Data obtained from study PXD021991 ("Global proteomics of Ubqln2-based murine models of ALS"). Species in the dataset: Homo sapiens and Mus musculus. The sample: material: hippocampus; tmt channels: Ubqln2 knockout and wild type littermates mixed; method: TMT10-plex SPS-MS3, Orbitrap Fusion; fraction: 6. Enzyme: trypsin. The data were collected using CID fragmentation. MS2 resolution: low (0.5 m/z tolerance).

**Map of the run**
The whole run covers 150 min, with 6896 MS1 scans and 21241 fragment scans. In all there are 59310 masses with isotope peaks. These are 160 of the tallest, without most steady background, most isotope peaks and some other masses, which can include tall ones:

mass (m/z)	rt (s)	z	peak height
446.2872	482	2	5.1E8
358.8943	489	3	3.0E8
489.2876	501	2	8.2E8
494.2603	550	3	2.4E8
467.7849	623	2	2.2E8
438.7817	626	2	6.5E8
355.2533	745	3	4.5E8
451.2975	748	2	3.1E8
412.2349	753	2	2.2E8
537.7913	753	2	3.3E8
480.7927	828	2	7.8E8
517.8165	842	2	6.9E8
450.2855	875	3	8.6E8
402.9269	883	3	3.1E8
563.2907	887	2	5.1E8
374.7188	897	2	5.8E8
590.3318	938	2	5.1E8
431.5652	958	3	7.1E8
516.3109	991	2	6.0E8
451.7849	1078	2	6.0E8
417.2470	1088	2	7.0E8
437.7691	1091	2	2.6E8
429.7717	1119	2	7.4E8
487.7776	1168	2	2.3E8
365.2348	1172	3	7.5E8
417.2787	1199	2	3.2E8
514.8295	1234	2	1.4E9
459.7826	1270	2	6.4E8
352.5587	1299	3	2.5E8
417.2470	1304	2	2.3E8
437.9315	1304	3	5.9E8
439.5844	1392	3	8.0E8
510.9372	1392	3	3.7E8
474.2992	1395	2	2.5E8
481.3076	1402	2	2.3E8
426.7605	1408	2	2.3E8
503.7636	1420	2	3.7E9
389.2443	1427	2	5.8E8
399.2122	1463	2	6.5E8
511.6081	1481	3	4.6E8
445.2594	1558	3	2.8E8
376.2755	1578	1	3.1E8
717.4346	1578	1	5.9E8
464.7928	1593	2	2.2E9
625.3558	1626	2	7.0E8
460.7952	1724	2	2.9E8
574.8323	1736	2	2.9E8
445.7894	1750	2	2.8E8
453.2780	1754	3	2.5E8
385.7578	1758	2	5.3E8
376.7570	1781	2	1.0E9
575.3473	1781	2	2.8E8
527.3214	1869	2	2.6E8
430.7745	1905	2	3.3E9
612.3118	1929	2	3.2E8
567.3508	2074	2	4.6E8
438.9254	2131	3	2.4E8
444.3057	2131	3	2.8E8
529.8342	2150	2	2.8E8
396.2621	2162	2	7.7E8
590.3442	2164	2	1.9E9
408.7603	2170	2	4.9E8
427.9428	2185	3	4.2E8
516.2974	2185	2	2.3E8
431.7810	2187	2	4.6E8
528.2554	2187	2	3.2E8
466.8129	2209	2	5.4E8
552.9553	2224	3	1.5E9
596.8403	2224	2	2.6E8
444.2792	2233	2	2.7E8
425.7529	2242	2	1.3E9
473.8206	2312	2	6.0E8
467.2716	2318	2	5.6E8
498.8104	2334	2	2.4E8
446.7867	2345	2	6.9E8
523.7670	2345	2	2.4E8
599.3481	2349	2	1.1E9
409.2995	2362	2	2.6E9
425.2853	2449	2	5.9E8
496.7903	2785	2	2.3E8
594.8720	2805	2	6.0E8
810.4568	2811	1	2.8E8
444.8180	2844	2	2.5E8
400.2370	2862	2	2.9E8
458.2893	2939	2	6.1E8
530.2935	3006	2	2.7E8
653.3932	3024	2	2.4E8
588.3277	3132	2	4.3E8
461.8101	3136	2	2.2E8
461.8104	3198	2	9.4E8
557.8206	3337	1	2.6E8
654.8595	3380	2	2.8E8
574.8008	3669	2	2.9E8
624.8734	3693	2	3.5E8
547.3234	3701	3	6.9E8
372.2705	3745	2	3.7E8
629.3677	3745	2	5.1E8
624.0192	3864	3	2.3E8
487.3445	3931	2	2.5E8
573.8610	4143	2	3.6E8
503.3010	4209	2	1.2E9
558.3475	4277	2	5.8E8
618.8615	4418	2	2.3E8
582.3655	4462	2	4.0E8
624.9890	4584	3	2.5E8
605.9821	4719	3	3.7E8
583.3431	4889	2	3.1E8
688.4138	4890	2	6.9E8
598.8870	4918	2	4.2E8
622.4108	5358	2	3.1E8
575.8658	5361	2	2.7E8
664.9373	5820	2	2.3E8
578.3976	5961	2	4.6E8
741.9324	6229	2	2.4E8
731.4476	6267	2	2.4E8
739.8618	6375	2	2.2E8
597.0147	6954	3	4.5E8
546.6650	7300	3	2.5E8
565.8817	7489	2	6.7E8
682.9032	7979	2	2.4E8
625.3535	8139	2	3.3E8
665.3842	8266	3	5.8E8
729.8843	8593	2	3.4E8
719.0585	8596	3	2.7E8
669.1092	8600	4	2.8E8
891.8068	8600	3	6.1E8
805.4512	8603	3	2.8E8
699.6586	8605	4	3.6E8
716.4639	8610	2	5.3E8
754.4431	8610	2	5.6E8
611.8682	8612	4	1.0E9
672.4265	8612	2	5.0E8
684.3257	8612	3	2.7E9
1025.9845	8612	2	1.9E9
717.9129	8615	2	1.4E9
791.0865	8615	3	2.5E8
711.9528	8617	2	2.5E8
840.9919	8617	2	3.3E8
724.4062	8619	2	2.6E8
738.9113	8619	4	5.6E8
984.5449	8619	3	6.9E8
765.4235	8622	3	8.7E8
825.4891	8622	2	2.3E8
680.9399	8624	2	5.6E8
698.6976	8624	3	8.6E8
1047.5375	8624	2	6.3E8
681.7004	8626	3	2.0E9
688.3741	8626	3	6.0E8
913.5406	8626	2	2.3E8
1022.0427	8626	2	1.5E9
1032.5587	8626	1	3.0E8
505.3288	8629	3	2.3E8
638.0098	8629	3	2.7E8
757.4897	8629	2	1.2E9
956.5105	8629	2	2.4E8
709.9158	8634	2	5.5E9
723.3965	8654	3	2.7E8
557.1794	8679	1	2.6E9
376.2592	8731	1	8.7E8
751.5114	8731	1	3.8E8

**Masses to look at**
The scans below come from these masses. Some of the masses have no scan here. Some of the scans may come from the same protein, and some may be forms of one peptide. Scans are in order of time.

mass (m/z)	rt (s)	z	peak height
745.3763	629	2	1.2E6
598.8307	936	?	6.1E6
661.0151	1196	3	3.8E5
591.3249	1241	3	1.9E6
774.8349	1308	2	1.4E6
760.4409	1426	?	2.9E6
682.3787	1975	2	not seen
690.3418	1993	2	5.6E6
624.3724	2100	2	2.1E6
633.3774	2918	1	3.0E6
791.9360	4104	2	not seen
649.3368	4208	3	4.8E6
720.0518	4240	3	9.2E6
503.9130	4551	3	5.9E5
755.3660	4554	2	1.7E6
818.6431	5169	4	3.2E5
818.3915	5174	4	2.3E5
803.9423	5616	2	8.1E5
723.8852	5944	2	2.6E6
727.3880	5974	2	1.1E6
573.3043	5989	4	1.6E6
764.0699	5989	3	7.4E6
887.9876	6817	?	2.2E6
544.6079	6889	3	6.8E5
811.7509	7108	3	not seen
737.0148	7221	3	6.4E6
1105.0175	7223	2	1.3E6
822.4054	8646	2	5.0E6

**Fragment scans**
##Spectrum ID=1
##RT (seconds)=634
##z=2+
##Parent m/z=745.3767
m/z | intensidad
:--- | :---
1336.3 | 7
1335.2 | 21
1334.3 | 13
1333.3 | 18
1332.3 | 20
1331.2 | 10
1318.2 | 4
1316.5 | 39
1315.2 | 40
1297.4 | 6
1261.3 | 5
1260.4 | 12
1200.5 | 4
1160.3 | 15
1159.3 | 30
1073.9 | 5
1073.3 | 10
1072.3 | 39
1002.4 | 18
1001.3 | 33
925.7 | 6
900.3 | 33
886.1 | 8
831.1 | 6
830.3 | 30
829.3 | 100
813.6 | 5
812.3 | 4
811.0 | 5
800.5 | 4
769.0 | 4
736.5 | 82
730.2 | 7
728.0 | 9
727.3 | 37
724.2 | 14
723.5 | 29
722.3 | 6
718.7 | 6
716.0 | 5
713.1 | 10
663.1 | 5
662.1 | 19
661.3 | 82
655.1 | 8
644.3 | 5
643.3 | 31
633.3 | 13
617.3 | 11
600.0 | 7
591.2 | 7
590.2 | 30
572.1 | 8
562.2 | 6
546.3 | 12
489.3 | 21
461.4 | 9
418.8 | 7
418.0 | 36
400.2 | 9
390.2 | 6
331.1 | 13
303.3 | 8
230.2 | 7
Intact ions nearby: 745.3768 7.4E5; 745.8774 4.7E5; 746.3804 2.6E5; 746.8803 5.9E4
Proposed sequence: [TMT6plex]-TSATAPAGGEQDR (prob. 0.99)
Protein: Voltage-dependent N-type calcium channel subunit alpha-1B (Cacna1b, O55017)
Interpreted peaks: b1 331.1 | a2 390.2 | y3 or b2 418.0 | b3 489.3 | a4 562.2 | b4-H2O 572.1 | b4 590.2 | b4 isotope 591.2 | a5 633.3 | b5-H2O 643.3 | b5-H2O isotope 644.3 | y6 or b5 661.3 | a6 730.2 | precursor-H2O++ 736.5 | y8 or b7 829.3 | y9 900.3 | y10 1001.3 | y10 isotope 1002.4 | y11 1072.3 | y11 isotope 1073.3 | y12 1159.3 | y12 isotope 1160.3 | b11 1200.5 | b12-H2O 1297.4

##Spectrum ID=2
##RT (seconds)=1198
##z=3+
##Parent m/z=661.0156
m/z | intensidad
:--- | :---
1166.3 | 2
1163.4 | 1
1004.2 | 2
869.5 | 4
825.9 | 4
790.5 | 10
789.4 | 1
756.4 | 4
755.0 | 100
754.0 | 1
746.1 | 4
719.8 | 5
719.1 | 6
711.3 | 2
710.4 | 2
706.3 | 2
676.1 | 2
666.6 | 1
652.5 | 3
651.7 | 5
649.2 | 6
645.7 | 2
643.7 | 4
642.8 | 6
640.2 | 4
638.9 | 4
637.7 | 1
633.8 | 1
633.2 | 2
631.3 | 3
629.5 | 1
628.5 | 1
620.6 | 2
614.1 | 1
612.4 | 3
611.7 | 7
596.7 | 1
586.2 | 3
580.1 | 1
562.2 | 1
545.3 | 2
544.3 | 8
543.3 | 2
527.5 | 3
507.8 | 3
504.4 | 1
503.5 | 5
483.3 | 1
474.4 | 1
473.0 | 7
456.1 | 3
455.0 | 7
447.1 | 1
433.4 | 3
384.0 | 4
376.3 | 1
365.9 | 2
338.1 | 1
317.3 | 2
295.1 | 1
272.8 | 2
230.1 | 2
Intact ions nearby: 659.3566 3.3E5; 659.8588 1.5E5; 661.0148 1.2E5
Proposed sequence: ENSAAPSPGRPQSASPAK[TMT6plex] (prob. 0.99)
Protein: Paralemmin-1 (Palm, Q9Z0P4)
Interpreted peaks: y3++ 272.8 | b4-H2O 384.0 | b5 473.0 | y8++ 507.8 | y3 544.3 | y3 isotope 545.3 | y4 631.3 | y13++ 755.0 | y14++ 790.5 | y15++ 825.9 | y16++ 869.5

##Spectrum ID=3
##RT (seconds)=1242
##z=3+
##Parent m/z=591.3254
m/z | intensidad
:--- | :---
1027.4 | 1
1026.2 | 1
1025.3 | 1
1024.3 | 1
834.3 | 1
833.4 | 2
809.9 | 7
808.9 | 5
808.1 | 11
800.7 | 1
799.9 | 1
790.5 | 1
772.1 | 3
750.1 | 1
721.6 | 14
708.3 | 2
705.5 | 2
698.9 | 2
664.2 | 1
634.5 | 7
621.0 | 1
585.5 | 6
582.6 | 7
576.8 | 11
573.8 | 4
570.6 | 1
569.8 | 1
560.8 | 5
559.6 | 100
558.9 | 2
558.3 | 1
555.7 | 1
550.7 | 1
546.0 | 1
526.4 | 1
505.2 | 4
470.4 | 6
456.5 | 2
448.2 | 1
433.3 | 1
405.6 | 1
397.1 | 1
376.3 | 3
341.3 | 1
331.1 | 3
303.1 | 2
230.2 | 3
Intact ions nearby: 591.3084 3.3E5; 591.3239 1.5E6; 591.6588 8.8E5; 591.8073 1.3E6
Proposed sequence: [TMT6plex]-TPPREEQAEEK[TMT6plex] (prob. 0.99)
Protein: Phosphatase and actin regulator (Phactr2, Q91VK6)
Interpreted peaks: b1 331.1 | y1 376.3 | b6++ 470.4 | y2 505.2 | precursor-H2O+++ 585.5 | y10++ 721.6

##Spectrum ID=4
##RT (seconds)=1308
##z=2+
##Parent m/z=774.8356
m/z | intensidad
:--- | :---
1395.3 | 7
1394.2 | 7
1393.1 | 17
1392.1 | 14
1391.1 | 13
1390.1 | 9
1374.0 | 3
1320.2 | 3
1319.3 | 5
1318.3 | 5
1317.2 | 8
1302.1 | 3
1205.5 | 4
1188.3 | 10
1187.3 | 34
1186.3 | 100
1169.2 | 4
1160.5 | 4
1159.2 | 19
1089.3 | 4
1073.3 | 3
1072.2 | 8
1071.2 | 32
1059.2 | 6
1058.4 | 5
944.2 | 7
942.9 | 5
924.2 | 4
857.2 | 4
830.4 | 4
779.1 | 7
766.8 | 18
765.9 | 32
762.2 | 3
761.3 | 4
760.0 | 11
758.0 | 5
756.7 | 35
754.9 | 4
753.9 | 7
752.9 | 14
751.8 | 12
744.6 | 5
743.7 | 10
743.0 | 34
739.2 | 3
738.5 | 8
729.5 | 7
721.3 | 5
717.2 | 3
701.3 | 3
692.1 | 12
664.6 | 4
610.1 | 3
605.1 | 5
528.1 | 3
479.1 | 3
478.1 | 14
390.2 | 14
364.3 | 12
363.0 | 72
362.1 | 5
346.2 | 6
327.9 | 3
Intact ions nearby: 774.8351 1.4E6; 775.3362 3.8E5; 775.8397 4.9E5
Proposed sequence: [TMT6plex]-C[Carbamidomethyl]TNSSYEDMGR (prob. 0.99)
Protein: Aconitate hydratase, mitochondrial (Aco2, Q99KI0)
Interpreted peaks: a1 362.1 | y3 363.0 | b1 390.2 | y4 478.1 | y4 isotope 479.1 | b3 605.1 | b4 692.1 | b5-H2O 761.3 | precursor-H2O++ 765.9 | b5 779.1 | y7 857.2 | b6-H2O 924.2 | y8 944.2 | y9 1058.4 | b7 1071.2 | b7 isotope 1072.2 | y10 1159.2 | b8-NH3 1169.2 | b8 1186.3 | b8 isotope 1187.3 | b9 1317.2 | b9 isotope 1318.3

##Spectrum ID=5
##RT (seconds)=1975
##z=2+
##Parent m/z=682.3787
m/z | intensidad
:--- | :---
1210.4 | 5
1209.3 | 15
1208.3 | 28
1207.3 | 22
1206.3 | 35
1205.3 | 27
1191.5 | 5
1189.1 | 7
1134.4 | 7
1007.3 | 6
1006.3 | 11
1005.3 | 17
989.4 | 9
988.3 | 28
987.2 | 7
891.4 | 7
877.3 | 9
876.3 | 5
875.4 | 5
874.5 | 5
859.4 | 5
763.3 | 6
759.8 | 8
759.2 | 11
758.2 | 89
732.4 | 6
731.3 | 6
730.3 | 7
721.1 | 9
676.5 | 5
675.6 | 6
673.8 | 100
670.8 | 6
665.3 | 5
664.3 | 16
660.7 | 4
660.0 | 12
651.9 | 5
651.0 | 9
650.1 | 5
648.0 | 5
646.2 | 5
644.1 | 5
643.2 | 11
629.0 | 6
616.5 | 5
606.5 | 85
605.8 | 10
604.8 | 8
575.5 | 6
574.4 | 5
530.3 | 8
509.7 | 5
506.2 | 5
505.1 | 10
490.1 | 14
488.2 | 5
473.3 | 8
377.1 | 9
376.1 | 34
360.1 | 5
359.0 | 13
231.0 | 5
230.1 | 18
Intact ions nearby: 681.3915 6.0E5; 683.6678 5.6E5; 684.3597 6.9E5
Proposed sequence: [TMT6plex]-ENGIDTEK[TMT6plex] (prob. 0.99)
Protein: A-kinase anchor protein 5 (Akap5, D3YVF0)
Interpreted peaks: b1 359.0 | y1 376.1 | y1 isotope 377.1 | b2 473.3 | y2 505.1 | b3 530.3 | b4 643.2 | b4 isotope 644.1 | y4 721.1 | a5 730.3 | b5 758.2 | b5 isotope 759.2 | b6 859.4 | y6 891.4 | b7 988.3 | b7 isotope 989.4 | y7 1005.3 | y7 isotope 1006.3

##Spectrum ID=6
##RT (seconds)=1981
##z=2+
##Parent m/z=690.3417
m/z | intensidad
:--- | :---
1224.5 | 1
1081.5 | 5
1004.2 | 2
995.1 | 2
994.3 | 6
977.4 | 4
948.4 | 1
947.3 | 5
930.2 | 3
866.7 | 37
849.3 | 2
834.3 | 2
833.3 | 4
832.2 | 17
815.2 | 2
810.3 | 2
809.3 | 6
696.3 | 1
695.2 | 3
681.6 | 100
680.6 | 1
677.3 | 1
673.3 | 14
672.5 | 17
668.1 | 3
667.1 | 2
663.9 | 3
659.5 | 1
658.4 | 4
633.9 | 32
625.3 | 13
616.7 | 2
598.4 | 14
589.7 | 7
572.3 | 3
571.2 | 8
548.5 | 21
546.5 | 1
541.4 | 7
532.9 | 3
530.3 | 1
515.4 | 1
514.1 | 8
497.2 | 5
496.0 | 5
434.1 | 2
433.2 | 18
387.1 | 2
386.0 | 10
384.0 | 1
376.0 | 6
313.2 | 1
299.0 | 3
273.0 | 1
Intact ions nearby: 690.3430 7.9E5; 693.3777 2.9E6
Proposed sequence: [Acetyl]-AANSQGNFDGK[TMT6plex] (prob. 0.99)
Protein: FUN14 domain-containing protein 2 (Fundc2, Q9D6K8)
Interpreted peaks: b3 299.0 | y1 376.0 | b4 386.0 | b4 isotope 387.1 | y2 433.2 | y2 isotope 434.1 | b5-H2O 496.0 | b5 514.1 | y8++ 541.4 | b6 571.2 | b6 isotope 572.3 | y9++ 598.4 | y10-H2O++ or y10-NH3++ 625.3 | y10++ 633.9 | b7-H2O 667.1 | b7-NH3 668.1 | precursor-H2O++ 681.6 | y4 695.2 | y4 isotope 696.3 | y5 809.3 | y5 isotope 810.3 | b8 832.2 | b8 isotope 833.3 | b9-NH3 930.2 | b9 947.3 | b9 isotope 948.4 | y7-NH3 977.4 | y7 994.3 | y7 isotope 995.1 | y8 1081.5

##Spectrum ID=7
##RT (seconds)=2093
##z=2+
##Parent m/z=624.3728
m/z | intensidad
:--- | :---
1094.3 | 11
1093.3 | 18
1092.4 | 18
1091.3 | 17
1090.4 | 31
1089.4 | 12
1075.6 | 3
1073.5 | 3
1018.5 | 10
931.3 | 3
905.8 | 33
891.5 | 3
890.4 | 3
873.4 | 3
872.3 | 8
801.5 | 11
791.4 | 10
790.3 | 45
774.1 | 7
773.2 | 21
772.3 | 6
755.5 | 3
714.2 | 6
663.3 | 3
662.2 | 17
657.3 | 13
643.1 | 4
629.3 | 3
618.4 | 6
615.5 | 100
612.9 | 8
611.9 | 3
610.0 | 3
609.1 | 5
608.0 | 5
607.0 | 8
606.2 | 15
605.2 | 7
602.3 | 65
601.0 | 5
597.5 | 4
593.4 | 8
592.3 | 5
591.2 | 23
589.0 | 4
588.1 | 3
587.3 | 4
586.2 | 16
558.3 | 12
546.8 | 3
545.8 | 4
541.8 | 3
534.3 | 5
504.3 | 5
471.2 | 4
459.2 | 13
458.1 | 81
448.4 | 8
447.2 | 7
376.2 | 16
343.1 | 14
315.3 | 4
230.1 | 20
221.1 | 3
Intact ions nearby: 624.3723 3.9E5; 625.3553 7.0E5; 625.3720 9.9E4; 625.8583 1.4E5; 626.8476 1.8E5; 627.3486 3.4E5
Proposed sequence: [TMT6plex]-LDQAGSAK[TMT6plex] (prob. 0.99)
Protein: WASP family, member 3 (Wasf3, A0A571BF78)
Interpreted peaks: b1 343.1 | y1 376.2 | y2 447.2 | b2 458.1 | b2 isotope 459.2 | y3 534.3 | a3 558.3 | b3 586.2 | b3 isotope 587.3 | y4 591.2 | y4 isotope 592.3 | precursor-H2O++ 615.5 | a4 629.3 | b4 657.3 | y5 662.2 | y5 isotope 663.3 | b5 714.2 | y6-H2O 772.3 | y6-NH3 or a6 773.2 | y6 790.3 | y6 isotope 791.4 | b6 801.5 | b7 872.3 | b7 isotope 873.4

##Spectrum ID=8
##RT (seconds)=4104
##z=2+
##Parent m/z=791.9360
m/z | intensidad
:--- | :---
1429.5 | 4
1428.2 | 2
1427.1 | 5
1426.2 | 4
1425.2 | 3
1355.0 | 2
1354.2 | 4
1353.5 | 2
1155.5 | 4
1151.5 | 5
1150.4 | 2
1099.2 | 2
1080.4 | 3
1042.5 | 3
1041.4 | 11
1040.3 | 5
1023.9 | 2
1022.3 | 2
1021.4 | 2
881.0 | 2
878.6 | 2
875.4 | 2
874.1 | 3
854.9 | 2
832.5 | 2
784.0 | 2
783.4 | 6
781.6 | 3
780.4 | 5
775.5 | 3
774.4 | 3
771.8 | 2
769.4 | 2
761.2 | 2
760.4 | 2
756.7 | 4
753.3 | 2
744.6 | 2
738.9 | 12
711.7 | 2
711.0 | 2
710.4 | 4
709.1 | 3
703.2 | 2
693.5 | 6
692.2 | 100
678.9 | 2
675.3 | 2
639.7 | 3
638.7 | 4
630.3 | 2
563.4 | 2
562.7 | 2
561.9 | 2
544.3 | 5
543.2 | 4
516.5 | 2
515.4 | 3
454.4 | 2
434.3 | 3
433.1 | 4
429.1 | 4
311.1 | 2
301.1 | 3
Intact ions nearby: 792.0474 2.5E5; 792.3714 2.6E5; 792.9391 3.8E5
Proposed sequence: [TMT6plex]-AQNPAYFEGK[TMT6plex] (prob. 0.98)
Protein: IQ motif and SEC7 domain-containing protein 2 (Iqsec2, Q5DU25)
Interpreted peaks: b1 301.1 | b2 429.1 | y2 433.1 | b3 543.2 | y3-H2O 544.3 | y4-NH3 692.2 | y7 1040.3 | b8 1150.4

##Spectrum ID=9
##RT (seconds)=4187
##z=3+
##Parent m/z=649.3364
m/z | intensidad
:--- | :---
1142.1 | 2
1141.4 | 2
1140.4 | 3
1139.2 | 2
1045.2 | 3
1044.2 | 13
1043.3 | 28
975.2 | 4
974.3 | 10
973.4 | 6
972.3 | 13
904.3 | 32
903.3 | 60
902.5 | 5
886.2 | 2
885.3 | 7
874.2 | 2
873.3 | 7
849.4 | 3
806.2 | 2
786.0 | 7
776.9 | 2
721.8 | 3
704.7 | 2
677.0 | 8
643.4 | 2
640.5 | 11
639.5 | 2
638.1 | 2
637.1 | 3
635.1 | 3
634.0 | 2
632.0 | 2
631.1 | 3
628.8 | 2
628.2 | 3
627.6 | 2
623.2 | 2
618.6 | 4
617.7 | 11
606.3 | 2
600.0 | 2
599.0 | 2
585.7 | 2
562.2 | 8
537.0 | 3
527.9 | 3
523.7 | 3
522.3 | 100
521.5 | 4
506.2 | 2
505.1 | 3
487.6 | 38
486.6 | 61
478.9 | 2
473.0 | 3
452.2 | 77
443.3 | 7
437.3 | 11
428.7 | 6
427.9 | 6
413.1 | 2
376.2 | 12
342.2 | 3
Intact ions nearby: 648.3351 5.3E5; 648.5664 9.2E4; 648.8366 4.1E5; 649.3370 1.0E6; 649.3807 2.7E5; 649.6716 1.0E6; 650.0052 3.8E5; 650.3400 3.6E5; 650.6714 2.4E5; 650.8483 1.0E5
Proposed sequence: [TMT6plex]-EVC[Carbamidomethyl]PSAVAPEDGEK[TMT6plex] (prob. 0.99)
Protein: Autophagy protein 5 (Atg5, Q99J83)
Interpreted peaks: y1 376.2 | b6++ 437.3 | y6++ 452.2 | b7++ 486.6 | y2 505.1 | b8++ 522.3 | y3 562.2 | b10++ 635.1 | y5 806.2 | b6 873.3 | b6 isotope 874.2 | y6-H2O 885.3 | y6-H2O isotope 886.2 | y6 903.3 | y6 isotope 904.3 | b7 972.3 | b7 isotope 973.4 | y7 974.3 | y7 isotope 975.2 | b8 1043.3 | b8 isotope 1044.2 | b9 1140.4 | b9 isotope 1141.4

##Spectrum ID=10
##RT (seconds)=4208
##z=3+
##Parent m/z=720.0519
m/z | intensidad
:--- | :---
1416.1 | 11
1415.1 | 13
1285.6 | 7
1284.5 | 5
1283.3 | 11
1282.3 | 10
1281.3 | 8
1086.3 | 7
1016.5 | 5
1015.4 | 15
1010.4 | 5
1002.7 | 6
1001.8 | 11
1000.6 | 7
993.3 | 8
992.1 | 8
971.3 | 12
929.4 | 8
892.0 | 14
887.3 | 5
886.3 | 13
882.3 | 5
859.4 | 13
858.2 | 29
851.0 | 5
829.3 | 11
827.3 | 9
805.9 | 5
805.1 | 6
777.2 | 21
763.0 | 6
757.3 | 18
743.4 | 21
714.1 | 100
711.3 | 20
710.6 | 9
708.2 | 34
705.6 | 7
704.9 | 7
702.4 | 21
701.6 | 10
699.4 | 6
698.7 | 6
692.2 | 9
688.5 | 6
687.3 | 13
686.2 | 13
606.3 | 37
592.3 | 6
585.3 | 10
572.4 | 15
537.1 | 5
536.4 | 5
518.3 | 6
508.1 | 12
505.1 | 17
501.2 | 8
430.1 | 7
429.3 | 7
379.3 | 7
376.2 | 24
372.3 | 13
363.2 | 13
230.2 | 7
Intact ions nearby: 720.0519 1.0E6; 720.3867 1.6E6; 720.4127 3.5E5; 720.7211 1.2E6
Proposed sequence: [TMT6plex]-ATVGQAEEATIDHTEK[TMT6plex] (prob. 0.99)
Protein: A-kinase anchor protein 5 (Akap5, D3YVF0)
Interpreted peaks: y4++ 372.3 | y1 376.2 | b3 501.2 | y2 505.1 | b8++ 508.1 | y8++ 572.4 | b10-H2O++ 585.3 | y3 606.3 | b5 686.2 | b12-H2O++ 699.4 | y10++ 701.6 | b12++ 708.2 | precursor-H2O+++ 714.1 | y4 743.4 | b6 757.3 | b13++ 777.2 | b14++ 827.3 | y13++ 829.3 | y5 858.2 | y5 isotope 859.4 | b7 886.3 | b7 isotope 887.3 | b15++ 892.0 | y15++ 929.4 | y6 971.3 | b8 1015.4 | b8 isotope 1016.5 | b9 1086.3

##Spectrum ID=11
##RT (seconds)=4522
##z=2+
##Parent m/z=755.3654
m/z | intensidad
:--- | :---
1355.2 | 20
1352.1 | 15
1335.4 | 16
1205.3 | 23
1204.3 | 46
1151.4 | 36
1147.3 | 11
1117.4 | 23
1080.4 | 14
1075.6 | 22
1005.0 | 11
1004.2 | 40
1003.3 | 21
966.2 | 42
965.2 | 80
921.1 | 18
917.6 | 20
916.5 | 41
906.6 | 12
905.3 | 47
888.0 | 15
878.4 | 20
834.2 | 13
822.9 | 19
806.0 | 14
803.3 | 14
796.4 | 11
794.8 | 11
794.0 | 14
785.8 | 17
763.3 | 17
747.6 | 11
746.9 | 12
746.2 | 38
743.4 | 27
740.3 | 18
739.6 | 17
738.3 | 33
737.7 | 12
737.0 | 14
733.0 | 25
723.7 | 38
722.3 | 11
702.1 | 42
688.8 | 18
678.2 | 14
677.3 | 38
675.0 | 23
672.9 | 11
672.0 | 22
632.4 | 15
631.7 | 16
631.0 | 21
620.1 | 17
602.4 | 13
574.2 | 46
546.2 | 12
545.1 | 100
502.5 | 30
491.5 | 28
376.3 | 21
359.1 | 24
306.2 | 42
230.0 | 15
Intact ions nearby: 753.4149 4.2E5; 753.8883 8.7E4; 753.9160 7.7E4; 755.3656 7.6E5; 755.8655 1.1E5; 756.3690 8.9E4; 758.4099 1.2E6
Proposed sequence: [TMT6plex]-EADSMAAVAEMR (prob. 0.99)
Protein: EVI5-like protein (EVI5L, Q96CN4, Homo sapiens)
Interpreted peaks: y2 306.2 | b1 359.1 | b3 545.1 | b3 isotope 546.2 | b4 632.4 | precursor-H2O++ 746.2 | b5 763.3 | b6 834.2 | y8 878.4 | b7 905.3 | y9 965.2 | y9 isotope 966.2 | b8 1004.2 | b9 1075.6 | y10 1080.4 | y11 1151.4 | b10 1204.3 | b10 isotope 1205.3 | b11 1335.4

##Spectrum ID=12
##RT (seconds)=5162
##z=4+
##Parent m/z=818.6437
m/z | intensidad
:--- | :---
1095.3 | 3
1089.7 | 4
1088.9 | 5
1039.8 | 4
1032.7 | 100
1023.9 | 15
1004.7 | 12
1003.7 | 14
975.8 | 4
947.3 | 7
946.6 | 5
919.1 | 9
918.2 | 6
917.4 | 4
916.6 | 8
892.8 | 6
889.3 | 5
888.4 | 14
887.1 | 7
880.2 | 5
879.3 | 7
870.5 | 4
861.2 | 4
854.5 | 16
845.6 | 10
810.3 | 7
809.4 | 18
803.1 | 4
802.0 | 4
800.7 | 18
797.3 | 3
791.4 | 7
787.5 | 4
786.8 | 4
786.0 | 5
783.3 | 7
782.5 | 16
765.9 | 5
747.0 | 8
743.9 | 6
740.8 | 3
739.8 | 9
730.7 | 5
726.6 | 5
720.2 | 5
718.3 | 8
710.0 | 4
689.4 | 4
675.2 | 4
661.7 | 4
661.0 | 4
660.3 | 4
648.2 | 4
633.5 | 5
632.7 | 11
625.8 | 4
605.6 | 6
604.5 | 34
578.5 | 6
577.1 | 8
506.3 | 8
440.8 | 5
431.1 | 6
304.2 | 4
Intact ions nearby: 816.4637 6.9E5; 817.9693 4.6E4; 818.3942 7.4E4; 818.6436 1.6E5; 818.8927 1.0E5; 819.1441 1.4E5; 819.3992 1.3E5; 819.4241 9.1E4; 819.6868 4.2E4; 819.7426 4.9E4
Proposed sequence: [TMT6plex]-GSAFTSVSQLGGGGGAGTAGTAGGSGGGQTAASDER selected as M+1 (prob. 0.90)
Protein: PR domain zinc finger protein 8 (Prdm8, Q8BZ97)
Interpreted peaks: y2 304.2 | y4 506.3 | y5 577.1 | b10++ 604.5 | b11++ 632.7 | y6 648.2 | b5-H2O 675.2 | y17++ 739.8 | b15++ 747.0 | b16++ 782.5 | y20-H2O++ or y20-NH3++ 845.6 | y20++ 854.5 | b7 879.3 | b7 isotope 880.2 | b19-H2O++ or b19-NH3++ 888.4 | b20-H2O++ 916.6 | y25++ 1003.7 | y26-NH3++ or y26-H2O++ 1023.9 | y26++ 1032.7 | y27++ 1088.9

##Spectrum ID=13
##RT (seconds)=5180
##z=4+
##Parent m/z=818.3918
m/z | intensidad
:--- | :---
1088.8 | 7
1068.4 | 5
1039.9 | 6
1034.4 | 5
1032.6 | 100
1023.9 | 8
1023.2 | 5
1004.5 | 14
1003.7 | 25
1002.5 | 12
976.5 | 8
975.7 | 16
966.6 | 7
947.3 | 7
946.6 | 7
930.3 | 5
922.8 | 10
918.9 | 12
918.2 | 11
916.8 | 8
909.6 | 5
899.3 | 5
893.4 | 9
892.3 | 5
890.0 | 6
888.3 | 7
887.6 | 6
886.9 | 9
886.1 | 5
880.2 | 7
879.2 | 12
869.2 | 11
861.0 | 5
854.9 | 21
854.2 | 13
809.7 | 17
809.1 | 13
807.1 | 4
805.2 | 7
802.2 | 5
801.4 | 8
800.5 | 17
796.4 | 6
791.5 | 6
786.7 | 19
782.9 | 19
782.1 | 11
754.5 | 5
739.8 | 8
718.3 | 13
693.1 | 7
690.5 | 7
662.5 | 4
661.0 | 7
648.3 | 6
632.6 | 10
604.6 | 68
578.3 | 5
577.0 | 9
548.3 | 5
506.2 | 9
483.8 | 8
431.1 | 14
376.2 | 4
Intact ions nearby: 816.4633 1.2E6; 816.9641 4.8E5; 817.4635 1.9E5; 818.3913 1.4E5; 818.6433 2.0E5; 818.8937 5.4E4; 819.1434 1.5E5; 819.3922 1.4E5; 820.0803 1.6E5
Proposed sequence: [TMT6plex]-GSAFTSVSQLGGGGGAGTAGTAGGSGGGQTAASDER (prob. 0.90)
Protein: PR domain zinc finger protein 8 (Prdm8, Q8BZ97)
Interpreted peaks: y4 506.2 | b10++ 604.6 | y6 648.3 | y21++ 890.0 | y22++ 918.9 | y24++ 975.7 | b22-H2O++ 1002.5 | y26++ 1032.6

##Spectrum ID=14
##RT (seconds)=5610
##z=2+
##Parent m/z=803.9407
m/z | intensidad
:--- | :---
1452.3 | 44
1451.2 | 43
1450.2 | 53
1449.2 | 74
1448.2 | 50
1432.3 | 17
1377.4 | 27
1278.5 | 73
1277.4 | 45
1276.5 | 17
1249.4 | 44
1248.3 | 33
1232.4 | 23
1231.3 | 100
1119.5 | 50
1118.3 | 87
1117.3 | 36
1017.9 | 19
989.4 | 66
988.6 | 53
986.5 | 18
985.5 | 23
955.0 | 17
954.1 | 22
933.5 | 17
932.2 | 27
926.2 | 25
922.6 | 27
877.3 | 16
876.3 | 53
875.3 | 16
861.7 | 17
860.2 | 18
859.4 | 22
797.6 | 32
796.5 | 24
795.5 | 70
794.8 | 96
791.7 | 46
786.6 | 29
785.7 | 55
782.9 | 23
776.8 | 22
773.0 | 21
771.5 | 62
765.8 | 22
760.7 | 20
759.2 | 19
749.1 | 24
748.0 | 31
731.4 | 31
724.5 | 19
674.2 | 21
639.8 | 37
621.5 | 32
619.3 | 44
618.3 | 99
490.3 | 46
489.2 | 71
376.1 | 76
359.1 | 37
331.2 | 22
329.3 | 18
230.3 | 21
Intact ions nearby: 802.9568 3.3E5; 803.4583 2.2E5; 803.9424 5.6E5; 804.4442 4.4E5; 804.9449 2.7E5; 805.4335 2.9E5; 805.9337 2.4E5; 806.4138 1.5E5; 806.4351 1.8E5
Proposed sequence: [TMT6plex]-EMEEQIEIK[TMT6plex] (prob. 0.99)
Protein: EVI5-like protein (EVI5L, Q96CN4, Homo sapiens)
Interpreted peaks: a1 331.2 | b1 359.1 | y1 376.1 | y2 489.2 | y3 618.3 | y4 731.4 | precursor-H2O++ 794.8 | y5 or b5-NH3 859.4 | b5 876.3 | b5 isotope 877.3 | y6 988.6 | b6 989.4 | y7 1117.3 | b7 1118.3 | b7 isotope 1119.5 | y8 1248.3

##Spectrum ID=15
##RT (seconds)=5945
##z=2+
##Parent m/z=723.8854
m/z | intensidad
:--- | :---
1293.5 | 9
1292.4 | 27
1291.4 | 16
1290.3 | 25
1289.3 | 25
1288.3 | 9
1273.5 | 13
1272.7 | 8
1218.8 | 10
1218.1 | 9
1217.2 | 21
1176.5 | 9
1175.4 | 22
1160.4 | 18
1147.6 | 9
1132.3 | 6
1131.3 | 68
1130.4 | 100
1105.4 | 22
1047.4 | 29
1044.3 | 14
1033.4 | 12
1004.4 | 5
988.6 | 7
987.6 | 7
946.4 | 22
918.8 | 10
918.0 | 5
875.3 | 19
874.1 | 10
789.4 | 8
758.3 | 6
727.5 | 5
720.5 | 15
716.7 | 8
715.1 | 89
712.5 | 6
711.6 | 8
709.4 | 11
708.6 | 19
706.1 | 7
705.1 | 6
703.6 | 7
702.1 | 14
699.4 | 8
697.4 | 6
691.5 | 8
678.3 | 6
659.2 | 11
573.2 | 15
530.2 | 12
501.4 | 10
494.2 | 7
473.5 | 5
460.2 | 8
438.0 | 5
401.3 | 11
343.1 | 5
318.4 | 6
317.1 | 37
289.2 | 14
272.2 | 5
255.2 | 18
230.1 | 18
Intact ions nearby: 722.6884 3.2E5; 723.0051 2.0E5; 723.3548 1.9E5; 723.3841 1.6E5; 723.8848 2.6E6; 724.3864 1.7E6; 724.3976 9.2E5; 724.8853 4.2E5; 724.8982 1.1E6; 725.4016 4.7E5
Proposed sequence: [TMT6plex]-SPSPEFIGMPR (prob. 0.99)
Protein: Glutamate carboxypeptidase 2 (Folh1, O35409)
Interpreted peaks: y2 272.2 | a1 289.2 | b1 317.1 | y4 460.2 | b3 501.4 | y5 573.2 | a5 699.4 | precursor-H2O++ 715.1 | y6 720.5 | b5 727.5 | y8 946.4 | b7 987.6 | y9 1033.4 | b8 1044.3 | y10 1130.4 | y10 isotope 1131.3 | b9 1175.4 | b9 isotope 1176.5 | b10 1272.7

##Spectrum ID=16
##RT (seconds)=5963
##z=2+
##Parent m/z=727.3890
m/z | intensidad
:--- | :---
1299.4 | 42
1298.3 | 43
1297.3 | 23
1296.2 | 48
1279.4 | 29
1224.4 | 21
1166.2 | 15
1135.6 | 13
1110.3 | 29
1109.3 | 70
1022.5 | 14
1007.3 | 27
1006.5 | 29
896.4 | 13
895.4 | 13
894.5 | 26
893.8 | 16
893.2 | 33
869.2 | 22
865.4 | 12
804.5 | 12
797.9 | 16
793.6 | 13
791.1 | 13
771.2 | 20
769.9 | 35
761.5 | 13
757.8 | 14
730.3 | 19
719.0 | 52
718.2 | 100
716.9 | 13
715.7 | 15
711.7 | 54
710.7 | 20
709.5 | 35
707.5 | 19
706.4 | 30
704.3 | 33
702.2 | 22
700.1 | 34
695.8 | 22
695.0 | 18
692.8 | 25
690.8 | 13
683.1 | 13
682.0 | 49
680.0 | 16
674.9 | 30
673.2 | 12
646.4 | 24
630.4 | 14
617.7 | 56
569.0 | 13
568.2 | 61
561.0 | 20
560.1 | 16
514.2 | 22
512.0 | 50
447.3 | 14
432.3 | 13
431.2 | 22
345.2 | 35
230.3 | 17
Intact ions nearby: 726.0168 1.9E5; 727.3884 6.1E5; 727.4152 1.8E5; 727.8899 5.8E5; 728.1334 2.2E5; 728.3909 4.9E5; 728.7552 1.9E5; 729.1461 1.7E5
Proposed sequence: [TMT6plex]-DSQGLYLC[Carbamidomethyl]LR (prob. 0.99)
Protein: Repulsive guidance molecule A (Rgma, Q6PCX7)
Interpreted peaks: b1 345.2 | y3-NH3 431.2 | y8++ 512.0 | b3 560.1 | y4 561.0 | precursor-H2O++ 718.2 | b5 730.3 | b6 893.2 | y7 894.5 | y7 isotope 895.4 | b7 1006.5 | y8 1022.5 | y9 1109.3 | y9 isotope 1110.3

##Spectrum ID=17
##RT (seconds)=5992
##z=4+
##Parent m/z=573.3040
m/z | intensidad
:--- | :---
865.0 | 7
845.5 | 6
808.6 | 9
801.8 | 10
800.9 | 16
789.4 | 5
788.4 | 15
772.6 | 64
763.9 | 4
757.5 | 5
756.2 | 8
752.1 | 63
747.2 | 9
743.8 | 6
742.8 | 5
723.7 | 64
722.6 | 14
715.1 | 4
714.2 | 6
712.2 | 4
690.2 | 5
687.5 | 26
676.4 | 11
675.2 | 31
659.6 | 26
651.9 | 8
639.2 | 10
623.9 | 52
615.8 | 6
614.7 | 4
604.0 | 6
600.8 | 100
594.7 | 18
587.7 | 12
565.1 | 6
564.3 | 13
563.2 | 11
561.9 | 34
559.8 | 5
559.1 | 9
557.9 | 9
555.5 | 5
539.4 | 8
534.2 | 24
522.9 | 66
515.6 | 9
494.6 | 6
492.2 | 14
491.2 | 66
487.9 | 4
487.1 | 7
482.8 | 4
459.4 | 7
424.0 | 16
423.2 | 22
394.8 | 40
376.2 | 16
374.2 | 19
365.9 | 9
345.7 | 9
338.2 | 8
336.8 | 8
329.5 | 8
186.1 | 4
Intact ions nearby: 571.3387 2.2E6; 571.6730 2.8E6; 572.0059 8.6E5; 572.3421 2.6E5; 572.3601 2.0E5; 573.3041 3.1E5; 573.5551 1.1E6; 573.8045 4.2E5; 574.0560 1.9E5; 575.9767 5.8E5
Proposed sequence: [TMT6plex]-SGETALGQAEEAAVGQADK[TMT6plex] (prob. 0.99)
Protein: A-kinase anchor protein 5 (Akap5, D3YVF0)
Interpreted peaks: y4++ 345.7 | b2 or y5++ 374.2 | y1 376.2 | b6++ 394.8 | y7++ 459.4 | y2 491.2 | y2 isotope 492.2 | b9++ 522.9 | y9++ 559.1 | b10++ 587.7 | y10++ 623.9 | b11++ 651.9 | y11++ 659.6 | b5 675.2 | b12++ 687.5 | y4 690.2 | y12++ 723.7 | y5 747.2 | y13++ 752.1 | b14++ 772.6 | b6 788.4 | b6 isotope 789.4 | b15++ 800.9 | y14++ 808.6 | b7 845.5 | b16++ 865.0

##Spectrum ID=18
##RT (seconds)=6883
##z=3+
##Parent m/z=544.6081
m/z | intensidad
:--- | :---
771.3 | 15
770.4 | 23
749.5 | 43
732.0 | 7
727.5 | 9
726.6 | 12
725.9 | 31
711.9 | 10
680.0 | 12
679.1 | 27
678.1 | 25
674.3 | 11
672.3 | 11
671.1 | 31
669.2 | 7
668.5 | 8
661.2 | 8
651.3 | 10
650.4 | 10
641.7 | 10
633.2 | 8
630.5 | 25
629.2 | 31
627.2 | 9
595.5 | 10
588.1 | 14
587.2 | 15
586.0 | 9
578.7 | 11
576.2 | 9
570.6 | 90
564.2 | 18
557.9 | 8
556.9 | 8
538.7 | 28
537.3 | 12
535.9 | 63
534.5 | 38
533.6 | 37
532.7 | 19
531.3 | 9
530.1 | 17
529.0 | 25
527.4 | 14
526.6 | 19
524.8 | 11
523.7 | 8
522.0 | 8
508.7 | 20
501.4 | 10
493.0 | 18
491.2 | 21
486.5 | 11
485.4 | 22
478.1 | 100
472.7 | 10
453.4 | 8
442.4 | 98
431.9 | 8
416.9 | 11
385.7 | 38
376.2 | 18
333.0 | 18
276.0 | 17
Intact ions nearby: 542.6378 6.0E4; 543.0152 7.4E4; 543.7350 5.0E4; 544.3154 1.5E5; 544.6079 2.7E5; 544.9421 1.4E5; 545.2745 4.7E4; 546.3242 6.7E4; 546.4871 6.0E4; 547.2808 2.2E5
Proposed sequence: [TMT6plex]-DVGGIVLANAC[Carbamidomethyl]GPC[Carbamidomethyl] (prob. 0.90)
Protein: Aconitate hydratase, mitochondrial (Aco2, Q99KI0)
Interpreted peaks: y2 276.0 | y3 333.0 | b7++ 442.4 | b8++ 478.1 | y4 493.0 | b9++ 534.5 | precursor-H2O+++ 538.7 | y5 564.2 | b10++ 570.6 | b11++ 650.4 | y6 678.1 | y7-NH3 732.0 | b6 770.4

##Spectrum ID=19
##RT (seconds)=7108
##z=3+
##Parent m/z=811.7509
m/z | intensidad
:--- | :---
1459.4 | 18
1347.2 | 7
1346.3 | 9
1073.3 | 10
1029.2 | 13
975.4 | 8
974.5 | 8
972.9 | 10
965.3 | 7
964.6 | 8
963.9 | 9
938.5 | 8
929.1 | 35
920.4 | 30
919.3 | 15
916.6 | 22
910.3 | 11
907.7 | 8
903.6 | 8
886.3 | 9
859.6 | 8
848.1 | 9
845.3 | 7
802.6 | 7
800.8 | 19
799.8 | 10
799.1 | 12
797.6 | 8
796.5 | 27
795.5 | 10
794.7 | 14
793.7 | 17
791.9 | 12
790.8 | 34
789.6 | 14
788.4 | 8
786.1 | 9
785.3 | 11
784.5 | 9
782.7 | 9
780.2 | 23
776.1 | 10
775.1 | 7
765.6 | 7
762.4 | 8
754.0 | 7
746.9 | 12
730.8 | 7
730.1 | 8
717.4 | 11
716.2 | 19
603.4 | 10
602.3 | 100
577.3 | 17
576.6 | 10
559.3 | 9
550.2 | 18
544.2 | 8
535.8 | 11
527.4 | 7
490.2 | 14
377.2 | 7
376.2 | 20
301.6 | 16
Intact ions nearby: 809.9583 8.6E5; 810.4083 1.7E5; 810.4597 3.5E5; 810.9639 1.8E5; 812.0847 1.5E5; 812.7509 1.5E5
Proposed sequence: TQFLSPTQNESLLEENPEK[TMT6plex] (prob. 0.99)
Protein: AP-3 complex subunit beta-2 (Ap3b2, Q9JME5)
Interpreted peaks: y3++ 301.6 | y1 376.2 | b4 490.2 | b5-H2O 559.3 | b5 577.3 | y3 602.3 | y3 isotope 603.4 | b13++ 730.8 | y5 845.3 | b15++ 859.6 | b8-NH3 886.3 | b16++ 916.6 | y14-H2O++ or y14-NH3++ 920.4 | y14++ 929.1 | b17++ 965.3 | y15++ 972.9 | y6 974.5

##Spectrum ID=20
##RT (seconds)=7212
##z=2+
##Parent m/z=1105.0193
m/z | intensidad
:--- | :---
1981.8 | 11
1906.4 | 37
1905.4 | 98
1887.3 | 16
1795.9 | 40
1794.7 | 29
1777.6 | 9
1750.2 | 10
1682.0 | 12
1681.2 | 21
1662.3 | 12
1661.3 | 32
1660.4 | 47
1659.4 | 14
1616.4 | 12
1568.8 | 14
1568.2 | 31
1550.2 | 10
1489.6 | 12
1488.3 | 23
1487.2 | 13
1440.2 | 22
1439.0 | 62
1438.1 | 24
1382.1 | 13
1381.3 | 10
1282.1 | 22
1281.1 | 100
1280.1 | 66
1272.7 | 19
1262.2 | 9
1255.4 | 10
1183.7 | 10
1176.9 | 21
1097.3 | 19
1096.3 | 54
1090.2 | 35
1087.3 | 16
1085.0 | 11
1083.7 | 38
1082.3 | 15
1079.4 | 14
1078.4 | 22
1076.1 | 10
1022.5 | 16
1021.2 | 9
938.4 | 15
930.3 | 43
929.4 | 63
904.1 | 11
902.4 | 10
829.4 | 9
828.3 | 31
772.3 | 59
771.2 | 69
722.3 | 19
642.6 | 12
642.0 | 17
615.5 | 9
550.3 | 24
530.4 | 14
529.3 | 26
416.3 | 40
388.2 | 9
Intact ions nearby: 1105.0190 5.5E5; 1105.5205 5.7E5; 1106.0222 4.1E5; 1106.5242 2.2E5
Proposed sequence: [TMT6plex]-WLLEGTPSSASEGDEDMR (prob. 0.99)
Protein: Paralemmin-1 (Palm, Q9Z0P4)
Interpreted peaks: a1 388.2 | b1 416.3 | b2 529.3 | y4 550.3 | y6 722.3 | b4 771.2 | b5 828.3 | b5 isotope 829.4 | b6 929.4 | b6 isotope 930.3 | y8 938.4 | y10 1096.3 | y10 isotope 1097.3 | y12 1280.1 | y13 1381.3

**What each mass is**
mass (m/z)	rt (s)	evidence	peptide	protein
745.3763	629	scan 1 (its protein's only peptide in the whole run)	[TMT6plex]-TSATAPAGGEQDR	Cacna1b (rests on one peptide)
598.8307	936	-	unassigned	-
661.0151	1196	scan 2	ENSAAPSPGRPQSASPAK[TMT6plex]	Palm
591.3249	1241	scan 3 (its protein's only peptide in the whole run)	[TMT6plex]-TPPREEQAEEK[TMT6plex]	Phactr2 (rests on one peptide)
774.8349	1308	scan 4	[TMT6plex]-C[Carbamidomethyl]TNSSYEDMGR	Aco2
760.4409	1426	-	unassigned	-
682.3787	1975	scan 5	[TMT6plex]-ENGIDTEK[TMT6plex]	Akap5
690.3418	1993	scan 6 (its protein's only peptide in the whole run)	[Acetyl]-AANSQGNFDGK[TMT6plex]	Fundc2 (rests on one peptide)
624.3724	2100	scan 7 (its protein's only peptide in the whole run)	[TMT6plex]-LDQAGSAK[TMT6plex]	Wasf3 (rests on one peptide)
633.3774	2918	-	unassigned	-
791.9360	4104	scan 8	[TMT6plex]-AQNPAYFEGK[TMT6plex]	Iqsec2
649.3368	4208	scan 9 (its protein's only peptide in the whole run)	[TMT6plex]-EVC[Carbamidomethyl]PSAVAPEDGEK[TMT6plex]	Atg5 (rests on one peptide)
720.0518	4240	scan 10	[TMT6plex]-ATVGQAEEATIDHTEK[TMT6plex]	Akap5
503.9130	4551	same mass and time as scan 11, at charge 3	[TMT6plex]-EADSMAAVAEMR	EVI5L
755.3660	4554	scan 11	[TMT6plex]-EADSMAAVAEMR	EVI5L
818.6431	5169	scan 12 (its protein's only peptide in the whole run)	[TMT6plex]-GSAFTSVSQLGGGGGAGTAGTAGGSGGGQTAASDER selected as M+1	Prdm8 (rests on one peptide)
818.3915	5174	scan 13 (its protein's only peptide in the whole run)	[TMT6plex]-GSAFTSVSQLGGGGGAGTAGTAGGSGGGQTAASDER	Prdm8 (rests on one peptide)
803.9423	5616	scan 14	[TMT6plex]-EMEEQIEIK[TMT6plex]	EVI5L
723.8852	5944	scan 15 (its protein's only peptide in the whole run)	[TMT6plex]-SPSPEFIGMPR	Folh1 (rests on one peptide)
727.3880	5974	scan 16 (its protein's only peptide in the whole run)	[TMT6plex]-DSQGLYLC[Carbamidomethyl]LR	Rgma (rests on one peptide)
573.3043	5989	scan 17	[TMT6plex]-SGETALGQAEEAAVGQADK[TMT6plex]	Akap5
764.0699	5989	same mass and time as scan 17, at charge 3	[TMT6plex]-SGETALGQAEEAAVGQADK[TMT6plex]	Akap5
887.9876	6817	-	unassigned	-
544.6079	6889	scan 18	[TMT6plex]-DVGGIVLANAC[Carbamidomethyl]GPC[Carbamidomethyl]	Aco2
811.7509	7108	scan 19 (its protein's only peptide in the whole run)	TQFLSPTQNESLLEENPEK[TMT6plex]	Ap3b2 (rests on one peptide)
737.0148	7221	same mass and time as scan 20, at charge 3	[TMT6plex]-WLLEGTPSSASEGDEDMR	Palm
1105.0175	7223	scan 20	[TMT6plex]-WLLEGTPSSASEGDEDMR	Palm
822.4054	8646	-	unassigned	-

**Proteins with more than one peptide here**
- Scans 2 and 20: 2 peptides of Paralemmin-1 (Palm, Q9Z0P4). These scans cover residues 54-71 and 110-127 of its 383 residues.
- Scans 4 and 18: 2 peptides of Aconitate hydratase, mitochondrial (Aco2, Q99KI0). These scans cover residues 385-395 and 438-451 of its 780 residues.
- Scans 5, 10 and 17: 3 peptides of A-kinase anchor protein 5 (Akap5, D3YVF0). These scans cover residues 299-317, 378-393 and 637-644 of its 745 residues.
- Scans 11 and 14: 2 peptides of EVI5-like protein (EVI5L, Q96CN4, Homo sapiens). These scans cover residues 374-382 and 650-661 of its 794 residues.